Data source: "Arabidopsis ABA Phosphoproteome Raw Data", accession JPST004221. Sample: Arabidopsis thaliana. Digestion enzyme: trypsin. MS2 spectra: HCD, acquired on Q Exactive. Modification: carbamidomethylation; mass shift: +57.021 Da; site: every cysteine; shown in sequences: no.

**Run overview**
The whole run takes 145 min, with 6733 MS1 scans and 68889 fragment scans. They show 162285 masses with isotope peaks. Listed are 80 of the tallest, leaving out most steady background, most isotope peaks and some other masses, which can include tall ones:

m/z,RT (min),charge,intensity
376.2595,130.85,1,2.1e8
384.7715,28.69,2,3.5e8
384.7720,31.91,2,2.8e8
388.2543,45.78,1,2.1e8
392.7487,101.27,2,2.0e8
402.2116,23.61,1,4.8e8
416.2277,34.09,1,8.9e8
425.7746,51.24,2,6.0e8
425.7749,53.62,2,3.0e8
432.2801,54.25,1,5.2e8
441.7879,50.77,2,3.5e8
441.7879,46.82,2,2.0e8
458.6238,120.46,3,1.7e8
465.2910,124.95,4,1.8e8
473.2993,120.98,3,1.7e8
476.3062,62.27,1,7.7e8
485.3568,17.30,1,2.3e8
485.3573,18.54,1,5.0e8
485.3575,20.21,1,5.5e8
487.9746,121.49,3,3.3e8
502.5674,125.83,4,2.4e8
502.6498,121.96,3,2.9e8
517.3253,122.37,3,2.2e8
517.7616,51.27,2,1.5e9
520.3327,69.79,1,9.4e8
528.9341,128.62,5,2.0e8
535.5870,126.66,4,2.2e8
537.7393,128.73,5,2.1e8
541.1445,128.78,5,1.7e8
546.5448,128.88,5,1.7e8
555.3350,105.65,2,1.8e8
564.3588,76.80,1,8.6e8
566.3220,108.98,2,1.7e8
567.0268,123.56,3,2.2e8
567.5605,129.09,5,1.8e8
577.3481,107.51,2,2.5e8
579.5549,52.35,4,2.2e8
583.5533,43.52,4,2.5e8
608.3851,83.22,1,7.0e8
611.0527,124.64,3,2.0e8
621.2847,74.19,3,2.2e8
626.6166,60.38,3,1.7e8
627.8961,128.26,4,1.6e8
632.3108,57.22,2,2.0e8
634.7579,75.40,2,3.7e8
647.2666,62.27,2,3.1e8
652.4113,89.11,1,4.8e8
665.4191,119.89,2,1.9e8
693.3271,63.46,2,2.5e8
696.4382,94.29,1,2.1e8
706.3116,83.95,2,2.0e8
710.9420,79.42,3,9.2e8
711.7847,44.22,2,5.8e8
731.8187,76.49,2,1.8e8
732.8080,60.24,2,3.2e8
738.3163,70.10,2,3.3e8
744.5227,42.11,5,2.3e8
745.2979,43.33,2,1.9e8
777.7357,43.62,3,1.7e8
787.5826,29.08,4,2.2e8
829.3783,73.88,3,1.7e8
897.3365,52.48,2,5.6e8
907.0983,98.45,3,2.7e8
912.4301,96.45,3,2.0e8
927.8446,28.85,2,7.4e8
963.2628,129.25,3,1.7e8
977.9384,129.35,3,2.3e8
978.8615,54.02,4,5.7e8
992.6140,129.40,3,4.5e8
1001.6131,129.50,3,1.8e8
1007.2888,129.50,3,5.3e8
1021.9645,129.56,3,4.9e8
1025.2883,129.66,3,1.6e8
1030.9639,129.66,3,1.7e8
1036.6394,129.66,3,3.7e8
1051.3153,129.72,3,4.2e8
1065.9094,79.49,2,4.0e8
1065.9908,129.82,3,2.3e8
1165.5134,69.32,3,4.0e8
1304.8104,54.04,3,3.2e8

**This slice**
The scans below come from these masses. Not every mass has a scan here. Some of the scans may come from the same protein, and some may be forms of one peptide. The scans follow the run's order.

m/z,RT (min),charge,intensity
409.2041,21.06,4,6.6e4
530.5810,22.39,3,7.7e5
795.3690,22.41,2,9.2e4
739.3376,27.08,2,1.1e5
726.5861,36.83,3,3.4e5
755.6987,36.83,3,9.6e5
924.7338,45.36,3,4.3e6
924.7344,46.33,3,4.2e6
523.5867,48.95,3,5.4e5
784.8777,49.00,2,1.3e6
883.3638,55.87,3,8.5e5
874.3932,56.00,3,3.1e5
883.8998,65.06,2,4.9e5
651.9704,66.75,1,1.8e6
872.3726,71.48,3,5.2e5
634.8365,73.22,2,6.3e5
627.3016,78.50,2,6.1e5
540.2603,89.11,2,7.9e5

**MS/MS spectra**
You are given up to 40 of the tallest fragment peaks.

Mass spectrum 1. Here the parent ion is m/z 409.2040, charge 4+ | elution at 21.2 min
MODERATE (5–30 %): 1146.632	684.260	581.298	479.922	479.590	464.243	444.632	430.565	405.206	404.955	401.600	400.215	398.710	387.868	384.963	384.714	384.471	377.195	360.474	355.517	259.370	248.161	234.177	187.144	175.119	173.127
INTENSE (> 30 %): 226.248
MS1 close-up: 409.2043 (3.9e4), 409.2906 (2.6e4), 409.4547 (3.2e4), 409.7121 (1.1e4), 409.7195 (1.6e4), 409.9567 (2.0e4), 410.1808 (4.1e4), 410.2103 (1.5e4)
Candidate peptides: unassigned

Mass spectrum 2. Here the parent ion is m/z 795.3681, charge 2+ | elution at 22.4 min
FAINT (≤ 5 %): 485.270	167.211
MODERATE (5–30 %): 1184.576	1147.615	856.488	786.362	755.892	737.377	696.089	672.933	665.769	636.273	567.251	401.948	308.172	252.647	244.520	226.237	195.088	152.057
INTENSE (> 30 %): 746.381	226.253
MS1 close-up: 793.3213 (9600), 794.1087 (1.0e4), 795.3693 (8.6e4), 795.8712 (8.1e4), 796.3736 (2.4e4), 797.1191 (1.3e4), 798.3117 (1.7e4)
Candidate peptides:
1. HGLSGDS(ph)PKQENIK | 90%
Protein: Histone acetyltransferase HAC12 (HAC12, Q9FWQ5)
Labelled peaks: 856.488 y7, 195.088 b2, 308.172 b3, 567.251 b6, 665.769 b12++, 485.270 y4-H2O, 636.273 b7-H3PO4, 746.381 prec-H3PO4++, 786.362 prec-H2O++

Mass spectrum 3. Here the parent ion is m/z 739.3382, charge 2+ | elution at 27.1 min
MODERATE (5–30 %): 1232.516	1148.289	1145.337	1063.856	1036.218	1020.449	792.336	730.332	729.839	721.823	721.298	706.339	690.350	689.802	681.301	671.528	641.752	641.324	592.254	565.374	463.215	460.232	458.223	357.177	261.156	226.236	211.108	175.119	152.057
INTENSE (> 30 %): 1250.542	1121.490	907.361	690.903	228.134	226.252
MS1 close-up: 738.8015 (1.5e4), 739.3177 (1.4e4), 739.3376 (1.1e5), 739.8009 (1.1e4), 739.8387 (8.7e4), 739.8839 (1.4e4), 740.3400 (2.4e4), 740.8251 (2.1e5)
Candidate peptides:
1. VQETIDAEESDNK | 99%
Protein: hypothetical protein (AT9943_LOCUS2835, A0A7G2DXR5)
Labelled peaks: 261.156 y2, 463.215 y4, 592.254 y5, 721.298 y6, 792.336 y7, 907.361 y8, 1020.449 y9, 1121.490 y10, 1250.542 y11, 689.802 y12++, 228.134 b2, 357.177 b3, 458.223 b4, 1232.516 y11-H2O, 211.108 b2-NH3, 730.332 prec-H2O++

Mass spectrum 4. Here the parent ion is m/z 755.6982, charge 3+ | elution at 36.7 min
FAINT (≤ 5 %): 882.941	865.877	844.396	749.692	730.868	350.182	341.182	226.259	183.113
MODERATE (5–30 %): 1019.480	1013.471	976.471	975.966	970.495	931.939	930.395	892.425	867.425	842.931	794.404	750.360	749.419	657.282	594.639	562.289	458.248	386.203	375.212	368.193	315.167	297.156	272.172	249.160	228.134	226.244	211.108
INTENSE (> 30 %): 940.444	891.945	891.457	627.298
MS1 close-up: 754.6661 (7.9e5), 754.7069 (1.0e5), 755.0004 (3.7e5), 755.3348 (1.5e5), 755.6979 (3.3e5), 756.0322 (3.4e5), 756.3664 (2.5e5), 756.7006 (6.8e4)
Candidate peptides:
1. LNSAPPPSSNTSVPS(ph)PSHRPR | 85%
2. something else | 15%
Protein: Rab-GAP TBC domain-containing protein (C24_LOCUS440, A0A5S9SKZ1)
Labelled peaks: 272.172 y2, 749.419 y6, 375.212 y6++, 1013.471 y8, 940.444 y17++, 975.966 y18++, 1019.480 y19++, 228.134 b2, 315.167 b3, 386.203 b4, 458.248 y8-H3PO4++, 794.404 y15-H3PO4++, 842.931 y16-H3PO4++, 891.457 y17-H3PO4++, 931.939 y17-NH3++, 970.495 y19-H3PO4++, 211.108 b2-NH3, 297.156 b3-H2O, 368.193 b4-H2O, 749.692 prec-H2O+++, 976.471 y18++ isotope

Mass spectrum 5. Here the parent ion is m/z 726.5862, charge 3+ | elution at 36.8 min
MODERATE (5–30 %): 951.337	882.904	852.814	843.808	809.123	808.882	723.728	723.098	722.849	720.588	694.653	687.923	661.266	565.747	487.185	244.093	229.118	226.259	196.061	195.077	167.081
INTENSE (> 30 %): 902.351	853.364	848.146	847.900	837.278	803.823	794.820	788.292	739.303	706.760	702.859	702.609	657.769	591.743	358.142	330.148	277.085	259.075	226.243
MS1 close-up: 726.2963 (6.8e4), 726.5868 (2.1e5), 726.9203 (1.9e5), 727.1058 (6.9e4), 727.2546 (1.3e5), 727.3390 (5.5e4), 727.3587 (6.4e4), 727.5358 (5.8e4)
Candidate peptides:
1. EM(ox)VEYDS(ph)S(ph)DDEDRHFK | 90%
Protein: E3 ubiquitin ligase PARAQUAT TOLERANCE 3 (PQT3, F4JP52)
Labelled peaks: 837.278 y12++, 951.337 y14++, 277.085 b2, 565.747 y9-H3PO4++, 706.760 y11-H3PO4++, 788.292 y12-H3PO4++, 852.814 y13-H3PO4++, 902.351 y14-H3PO4++, 259.075 b2-H2O, 358.142 b3-H2O, 487.185 b4-H2O, 720.588 prec-H2O+++

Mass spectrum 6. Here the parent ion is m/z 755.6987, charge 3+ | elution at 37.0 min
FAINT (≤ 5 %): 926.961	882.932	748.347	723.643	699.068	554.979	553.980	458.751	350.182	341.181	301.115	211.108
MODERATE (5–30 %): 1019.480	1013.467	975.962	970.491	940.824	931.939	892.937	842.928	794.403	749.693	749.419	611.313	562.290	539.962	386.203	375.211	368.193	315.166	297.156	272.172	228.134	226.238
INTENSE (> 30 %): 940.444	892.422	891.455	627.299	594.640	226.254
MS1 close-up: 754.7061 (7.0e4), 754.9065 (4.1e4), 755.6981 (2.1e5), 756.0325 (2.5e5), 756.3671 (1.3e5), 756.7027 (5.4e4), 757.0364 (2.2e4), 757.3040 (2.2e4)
The same precursor as scan 4 and at about the same time. The peaks in common include that scan's b4, y2, y6, y6++, y8, y17++, y18++ and y19++.
Candidate peptides:
1. LNSAPPPSSNTSVPS(ph)PSHRPR | 80%
2. something else | 20%
Protein: Rab-GAP TBC domain-containing protein (C24_LOCUS440, A0A5S9SKZ1), if the peptide is right
Labelled peaks: 272.172 y2, 749.419 y6, 375.211 y6++, 1013.467 y8, 940.444 y17++, 975.962 y18++, 1019.480 y19++, 228.134 b2, 315.166 b3, 386.203 b4, 794.403 y15-H3PO4++, 842.928 y16-H3PO4++, 891.455 y17-H3PO4++, 931.939 y17-NH3++, 970.491 y19-H3PO4++, 211.108 b2-NH3, 297.156 b3-H2O, 368.193 b4-H2O, 749.693 prec-H2O+++

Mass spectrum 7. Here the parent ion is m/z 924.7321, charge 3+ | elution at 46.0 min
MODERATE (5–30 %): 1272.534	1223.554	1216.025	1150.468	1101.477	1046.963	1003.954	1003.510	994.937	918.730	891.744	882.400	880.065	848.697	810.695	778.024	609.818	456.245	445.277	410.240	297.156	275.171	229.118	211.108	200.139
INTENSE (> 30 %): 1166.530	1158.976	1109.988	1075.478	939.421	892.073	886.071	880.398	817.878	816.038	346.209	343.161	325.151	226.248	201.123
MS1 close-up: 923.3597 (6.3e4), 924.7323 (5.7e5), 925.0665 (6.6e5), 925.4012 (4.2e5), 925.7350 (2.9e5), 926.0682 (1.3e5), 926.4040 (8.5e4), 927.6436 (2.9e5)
Candidate peptides:
1. EVNIS(ph)GSQNEGEDDSKETNDVVAQK | 90%
2. EVNISGS(ph)QNEGEDDSKETNDVVAQK | 10%
Same sequence; the site is what is uncertain.
Protein: hypothetical protein (AT9943_LOCUS2835, A0A7G2DXR5)
Labelled peaks (best match): 275.171 y2, 346.209 y3, 445.277 y4, 1003.510 y9, 609.818 y11++, 817.878 y15++, 882.400 y16++, 939.421 y17++, 1046.963 y19++, 1075.478 y20++, 1158.976 y21++, 1272.534 y23++, 848.697 y23+++, 229.118 b2, 343.161 b3, 456.245 b4, 994.937 y18-NH3++, 1109.988 y21-H3PO4++, 1150.468 y21-NH3++, 1166.530 y22-H3PO4++, 1223.554 y23-H3PO4++, 211.108 b2-H2O, 325.151 b3-H2O, 201.123 a2, 892.073 prec-H3PO4+++, 918.730 prec-H2O+++

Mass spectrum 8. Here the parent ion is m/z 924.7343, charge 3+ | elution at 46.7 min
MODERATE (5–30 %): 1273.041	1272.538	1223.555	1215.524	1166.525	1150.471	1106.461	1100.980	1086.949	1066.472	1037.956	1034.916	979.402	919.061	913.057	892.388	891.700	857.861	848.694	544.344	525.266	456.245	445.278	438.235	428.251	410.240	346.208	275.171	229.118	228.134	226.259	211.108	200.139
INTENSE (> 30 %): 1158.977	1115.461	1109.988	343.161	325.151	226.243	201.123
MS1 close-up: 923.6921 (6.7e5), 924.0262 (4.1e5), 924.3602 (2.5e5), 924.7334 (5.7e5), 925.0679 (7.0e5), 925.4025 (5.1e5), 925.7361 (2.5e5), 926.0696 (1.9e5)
Same precursor as scan 7. A modification may sit on another residue here, which would move the fragments between the two sites. The peaks in common include that scan's b3, b4, y2, y3, y4, y21++, y23++ and y23+++.
Candidate peptides:
1. EVNISGSQNEGEDDSKET(ph)NDVVAQK | 55%
2. EVNISGSQNEGEDDS(ph)KETNDVVAQK | 35%
Same sequence; the site is what is uncertain.
Protein: hypothetical protein (AT9943_LOCUS2835, A0A7G2DXR5)
Labelled peaks (best match): 275.171 y2, 346.208 y3, 445.278 y4, 544.344 y5, 857.861 y15++, 979.402 y17++, 1086.949 y19++, 1115.461 y20++, 1158.977 y21++, 1215.524 y22++, 1272.538 y23++, 848.694 y23+++, 229.118 b2, 343.161 b3, 456.245 b4, 428.251 y4-NH3, 1034.916 y18-NH3++, 1037.956 y19-H3PO4++, 1066.472 y20-H3PO4++, 1106.461 y20-H2O++, 1109.988 y21-H3PO4++, 1150.471 y21-NH3++, 1166.525 y22-H3PO4++, 1223.555 y23-H3PO4++, 211.108 b2-H2O, 325.151 b3-H2O, 438.235 b4-H2O, 525.266 b5-H2O, 201.123 a2, 919.061 prec-NH3+++, 200.139 internal NI-CO, 228.134 internal NI, 1273.041 y23++ isotope

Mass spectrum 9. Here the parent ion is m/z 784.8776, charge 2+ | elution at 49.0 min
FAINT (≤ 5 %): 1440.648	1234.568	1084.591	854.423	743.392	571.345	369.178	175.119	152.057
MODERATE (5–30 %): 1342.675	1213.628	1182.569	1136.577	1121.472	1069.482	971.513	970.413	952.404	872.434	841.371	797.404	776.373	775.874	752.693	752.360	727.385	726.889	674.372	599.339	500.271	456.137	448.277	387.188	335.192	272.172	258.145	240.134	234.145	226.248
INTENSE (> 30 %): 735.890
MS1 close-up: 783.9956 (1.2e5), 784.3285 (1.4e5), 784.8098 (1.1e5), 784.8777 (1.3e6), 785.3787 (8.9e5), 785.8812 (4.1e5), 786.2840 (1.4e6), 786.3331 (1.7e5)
Candidate peptides:
1. KEELVES(ph)PELTSK | 99%
Protein: Histone acetyltransferase HAC12 (HAC12, Q9FWQ5)
Labelled peaks: 234.145 y2, 335.192 y3, 448.277 y4, 674.372 y6, 841.371 y7, 970.413 y8, 1069.482 y9, 1182.569 y10, 1440.648 y12, 258.145 b2, 387.188 b3, 500.271 b4, 599.339 b5, 1121.472 b9, 1234.568 b10, 743.392 y7-H3PO4, 872.434 y8-H3PO4, 952.404 y8-H2O, 971.513 y9-H3PO4, 1084.591 y10-H3PO4, 1213.628 y11-H3PO4, 1342.675 y12-H3PO4, 240.134 b2-H2O, 369.178 b3-H2O, 797.404 b7-H3PO4, 1136.577 b10-H3PO4, 571.345 a5, 735.890 prec-H3PO4++, 775.874 prec-H2O++, 776.373 prec-H2O++ isotope

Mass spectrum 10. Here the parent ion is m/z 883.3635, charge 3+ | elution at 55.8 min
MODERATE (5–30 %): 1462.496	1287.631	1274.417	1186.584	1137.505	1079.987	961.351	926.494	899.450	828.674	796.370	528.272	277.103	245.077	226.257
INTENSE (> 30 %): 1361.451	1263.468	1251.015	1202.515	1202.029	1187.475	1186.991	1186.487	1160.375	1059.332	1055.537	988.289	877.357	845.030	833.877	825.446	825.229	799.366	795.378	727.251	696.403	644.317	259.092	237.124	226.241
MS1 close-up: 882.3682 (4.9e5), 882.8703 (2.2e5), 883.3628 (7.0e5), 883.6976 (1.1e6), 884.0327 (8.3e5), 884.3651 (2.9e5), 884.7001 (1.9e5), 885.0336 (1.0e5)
Candidate peptides:
1. GVKPQSVETEMTSNTAYHS(ph)EDEE | 95%
Protein: F9K20.6 protein (F9K20.6, Q9ZVA8)
Labelled peaks: 277.103 y2, 825.229 y6, 988.289 y7, 1059.332 y8, 1160.375 y9, 1274.417 y10, 1361.451 y11, 1462.496 y12, 696.403 b7, 825.446 b8, 926.494 b9, 1055.537 b10, 528.272 b10++, 1186.584 b11, 1287.631 b12, 644.317 b12++, 795.378 b15++, 1186.487 b21++, 1251.015 b22++, 259.092 y2-H2O, 727.251 y6-H3PO4, 961.351 y8-H3PO4, 1263.468 y11-H3PO4, 1079.987 b20-H3PO4++, 1137.505 b21-H3PO4++, 1202.029 b22-H3PO4++, 877.357 prec-H2O+++, 245.077 internal ED, 1186.991 b21++ isotope

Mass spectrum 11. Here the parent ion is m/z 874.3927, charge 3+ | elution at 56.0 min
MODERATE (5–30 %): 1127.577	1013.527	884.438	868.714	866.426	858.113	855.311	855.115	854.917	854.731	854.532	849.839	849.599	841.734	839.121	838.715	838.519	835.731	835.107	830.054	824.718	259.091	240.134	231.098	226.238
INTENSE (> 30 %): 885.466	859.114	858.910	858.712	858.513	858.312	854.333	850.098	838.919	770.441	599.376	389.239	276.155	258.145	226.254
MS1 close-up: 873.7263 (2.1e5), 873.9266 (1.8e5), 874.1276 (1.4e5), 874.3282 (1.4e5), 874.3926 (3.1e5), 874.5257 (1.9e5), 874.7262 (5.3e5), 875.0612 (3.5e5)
Candidate peptides:
1. EEGTEKPIAQS(ph)DENQDGNPLIEK | 85%
2. something else | 15%
Protein: hypothetical protein (AT9943_LOCUS2835, A0A7G2DXR5)
Labelled peaks: 276.155 y2, 389.239 y3, 599.376 y5, 770.441 y7, 885.466 y8, 1013.527 y9, 1127.577 y10, 259.091 b2, 884.438 b8, 258.145 y2-H2O, 866.426 b8-H2O, 231.098 a2, 841.734 prec-H3PO4+++, 868.714 prec-NH3+++

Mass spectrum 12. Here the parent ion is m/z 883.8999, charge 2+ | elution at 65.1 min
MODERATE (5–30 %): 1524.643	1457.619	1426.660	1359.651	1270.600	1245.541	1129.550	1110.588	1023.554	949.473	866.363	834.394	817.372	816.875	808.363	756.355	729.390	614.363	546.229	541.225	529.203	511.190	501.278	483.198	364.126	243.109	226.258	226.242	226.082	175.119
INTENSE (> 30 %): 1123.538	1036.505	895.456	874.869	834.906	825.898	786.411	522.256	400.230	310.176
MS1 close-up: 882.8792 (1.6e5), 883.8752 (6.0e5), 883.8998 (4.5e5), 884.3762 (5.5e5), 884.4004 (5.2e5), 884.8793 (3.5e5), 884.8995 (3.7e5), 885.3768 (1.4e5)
Candidate peptides:
1. S(ph)SSSDLSKPYIPDYK | 60%
2. SSSS(ph)DLSKPYIPDYK | 15%
3. SS(ph)SSDLSKPYIPDYK | 5%
4. something else | 20%
Same sequence; the site is what is uncertain.
Protein: 3-ketoacyl-CoA synthase 10 (FDH, Q570B4)
Labelled peaks (best match): 310.176 y2, 522.256 y4, 895.456 y7, 1023.554 y8, 1110.588 y9, 1245.541 b11, 1457.619 b13, 1359.651 b13-H3PO4, 834.906 prec-H3PO4++

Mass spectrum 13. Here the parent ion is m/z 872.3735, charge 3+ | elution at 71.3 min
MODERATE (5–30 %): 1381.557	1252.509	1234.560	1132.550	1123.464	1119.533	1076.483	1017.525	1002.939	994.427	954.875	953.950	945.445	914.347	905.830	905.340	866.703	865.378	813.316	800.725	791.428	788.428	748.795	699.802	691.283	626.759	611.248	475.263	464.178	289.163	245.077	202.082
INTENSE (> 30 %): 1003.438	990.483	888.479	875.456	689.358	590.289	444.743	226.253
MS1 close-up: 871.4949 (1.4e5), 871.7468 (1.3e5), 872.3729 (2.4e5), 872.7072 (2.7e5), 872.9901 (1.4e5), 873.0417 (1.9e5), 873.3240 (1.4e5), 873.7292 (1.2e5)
Candidate peptides:
1. LLGRET(ph)DEEEEDEDSVVDSVNR | 99%
Protein: tRNA (guanine(37)-N1)-methyltransferase (AT9943_LOCUS16836, A0A7G2F423)
Labelled peaks: 289.163 y2, 475.263 y4, 590.289 y5, 689.358 y6, 788.428 y7, 875.456 y8, 990.483 y9, 1119.533 y10, 1234.560 y11, 865.378 b7, 994.427 b8, 1123.464 b9, 1252.509 b10, 626.759 b10++, 1381.557 b11, 691.283 b11++, 748.795 b12++, 813.316 b13++, 914.347 b15++, 699.802 b12-H3PO4++, 905.340 b15-H2O++, 905.830 b15-NH3++, 954.875 b16-H2O++, 866.703 prec-NH3+++, 245.077 internal DE

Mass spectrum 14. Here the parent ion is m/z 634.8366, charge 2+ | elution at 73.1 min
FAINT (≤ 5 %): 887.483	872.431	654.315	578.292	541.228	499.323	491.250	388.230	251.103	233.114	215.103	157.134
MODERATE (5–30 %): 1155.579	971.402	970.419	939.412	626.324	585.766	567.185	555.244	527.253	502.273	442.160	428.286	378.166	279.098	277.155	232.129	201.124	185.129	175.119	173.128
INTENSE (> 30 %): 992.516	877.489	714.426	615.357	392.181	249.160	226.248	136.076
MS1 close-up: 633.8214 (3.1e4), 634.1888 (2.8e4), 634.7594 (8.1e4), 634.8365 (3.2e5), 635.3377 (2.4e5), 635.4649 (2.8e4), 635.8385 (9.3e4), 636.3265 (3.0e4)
Candidate peptides:
1. LYDYVLNNVR | 99%
Protein: Kazal-like domain-containing protein (AXX17_At3g56280, A0A178V9P3)
Labelled peaks: 175.119 y1, 388.230 y3, 502.273 y4, 615.357 y5, 714.426 y6, 877.489 y7, 992.516 y8, 1155.579 y9, 578.292 y9++, 277.155 b2, 392.181 b3, 555.244 b4, 654.315 b5, 249.160 a2, 527.253 a4, 626.324 prec-NH3++, 251.103 internal YD-CO, 279.098 internal YD, 378.166 internal DYV, 442.160 internal YDY, 491.250 internal DYVL, 541.228 internal YDYV, 136.076 imm(Y)

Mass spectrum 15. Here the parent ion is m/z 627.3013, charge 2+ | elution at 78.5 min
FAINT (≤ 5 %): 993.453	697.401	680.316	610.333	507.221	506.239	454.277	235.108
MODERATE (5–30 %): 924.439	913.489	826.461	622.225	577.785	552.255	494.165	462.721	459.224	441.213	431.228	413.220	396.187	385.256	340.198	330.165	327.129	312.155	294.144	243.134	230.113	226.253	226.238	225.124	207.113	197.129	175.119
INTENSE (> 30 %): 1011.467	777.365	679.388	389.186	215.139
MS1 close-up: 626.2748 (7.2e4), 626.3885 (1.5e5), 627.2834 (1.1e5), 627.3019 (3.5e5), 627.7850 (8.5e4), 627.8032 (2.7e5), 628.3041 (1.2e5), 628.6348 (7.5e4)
Candidate peptides:
1. EISFPQS(ph)PLR | 99%
Protein: Uncharacterized protein (AXX17_At4g24570, A0A178V477)
Labelled peaks: 175.119 y1, 385.256 y3, 552.255 y4, 680.316 y5, 777.365 y6, 389.186 y6++, 924.439 y7, 462.721 y7++, 1011.467 y8, 506.239 y8++, 243.134 b2, 330.165 b3, 454.277 y4-H3PO4, 679.388 y6-H3PO4, 340.198 y6-H3PO4++, 826.461 y7-H3PO4, 913.489 y8-H3PO4, 993.453 y8-H2O, 225.124 b2-H2O, 312.155 b3-H2O, 459.224 b4-H2O, 215.139 a2, 207.113 internal SF-CO, 235.108 internal SF

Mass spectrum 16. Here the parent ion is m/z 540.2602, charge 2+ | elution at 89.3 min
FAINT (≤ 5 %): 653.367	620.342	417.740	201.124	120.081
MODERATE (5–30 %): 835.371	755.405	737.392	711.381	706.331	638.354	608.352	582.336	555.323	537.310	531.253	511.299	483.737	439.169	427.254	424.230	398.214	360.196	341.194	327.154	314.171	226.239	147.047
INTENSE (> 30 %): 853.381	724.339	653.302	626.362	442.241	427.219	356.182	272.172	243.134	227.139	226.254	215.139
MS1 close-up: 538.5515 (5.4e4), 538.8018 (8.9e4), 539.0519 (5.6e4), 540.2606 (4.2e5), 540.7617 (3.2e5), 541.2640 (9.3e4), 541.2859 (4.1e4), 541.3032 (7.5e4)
Candidate peptides:
1. (ac)-ALEALTS(ph)PR | 99%
Protein: Zinc finger protein ZAT10 (ZAT10, Q96289)
Labelled peaks: 272.172 y2, 439.169 y3, 653.302 y5, 327.154 y5++, 724.339 y6, 853.381 y7, 483.737 y8++, 227.139 b2, 356.182 b3, 427.219 b4, 341.194 y3-H3PO4, 442.241 y4-H3PO4, 555.323 y5-H3PO4, 626.362 y6-H3PO4, 706.331 y6-H2O, 755.405 y7-H3PO4, 835.371 y7-H2O, 531.253 prec-H2O++, 215.139 internal LT, 243.134 internal LE, 314.171 internal LEA, 427.254 internal LEAL

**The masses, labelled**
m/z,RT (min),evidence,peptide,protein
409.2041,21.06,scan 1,unknown,-
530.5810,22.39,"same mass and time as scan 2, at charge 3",HGLSGDS(ph)PKQENIK,HAC12
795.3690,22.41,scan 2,HGLSGDS(ph)PKQENIK,HAC12
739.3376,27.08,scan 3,VQETIDAEESDNK,hypothetical protein (A0A7G2DXR5)
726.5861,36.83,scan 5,EM(ox)VEYDS(ph)S(ph)DDEDRHFK,PQT3
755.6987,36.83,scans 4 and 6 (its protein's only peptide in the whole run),LNSAPPPSSNTSVPS(ph)PSHRPR,Rab-GAP TBC domain-containing protein (A0A5S9SKZ1) (rests on one peptide)
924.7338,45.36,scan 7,EVNIS(ph)GSQNEGEDDSKETNDVVAQK (site uncertain),hypothetical protein (A0A7G2DXR5)
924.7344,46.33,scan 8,EVNISGSQNEGEDDSKET(ph)NDVVAQK (site uncertain),hypothetical protein (A0A7G2DXR5)
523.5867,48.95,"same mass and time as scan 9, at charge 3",KEELVES(ph)PELTSK,HAC12
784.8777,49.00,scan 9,KEELVES(ph)PELTSK,HAC12
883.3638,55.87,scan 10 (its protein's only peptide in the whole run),GVKPQSVETEMTSNTAYHS(ph)EDEE,F9K20.6 (rests on one peptide)
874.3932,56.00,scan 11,EEGTEKPIAQS(ph)DENQDGNPLIEK,hypothetical protein (A0A7G2DXR5)
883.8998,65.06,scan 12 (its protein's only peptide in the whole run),S(ph)SSSDLSKPYIPDYK (site uncertain),FDH (rests on one peptide)
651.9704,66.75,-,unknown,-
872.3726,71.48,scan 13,LLGRET(ph)DEEEEDEDSVVDSVNR,tRNA (guanine(37)-N1)-methyltransferase (A0A7G2F423)
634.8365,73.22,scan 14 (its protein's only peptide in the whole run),LYDYVLNNVR,Kazal-like domain-containing protein (A0A178V9P3) (rests on one peptide)
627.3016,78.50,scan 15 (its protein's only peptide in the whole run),EISFPQS(ph)PLR,Uncharacterized protein (A0A178V477) (rests on one peptide)
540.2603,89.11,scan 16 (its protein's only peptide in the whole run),(ac)-ALEALTS(ph)PR,ZAT10 (rests on one peptide)

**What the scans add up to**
- Scans 2 and 9: 2 peptides of Histone acetyltransferase HAC12 (HAC12, Q9FWQ5). These scans cover residues 863-876 and 893-905 of its 1706 residues.
- Scans 3, 7, 8 and 11: 3 peptides of hypothetical protein (AT9943_LOCUS2835, A0A7G2DXR5). These scans cover residues 83-118 and 148-172 of its 797 residues.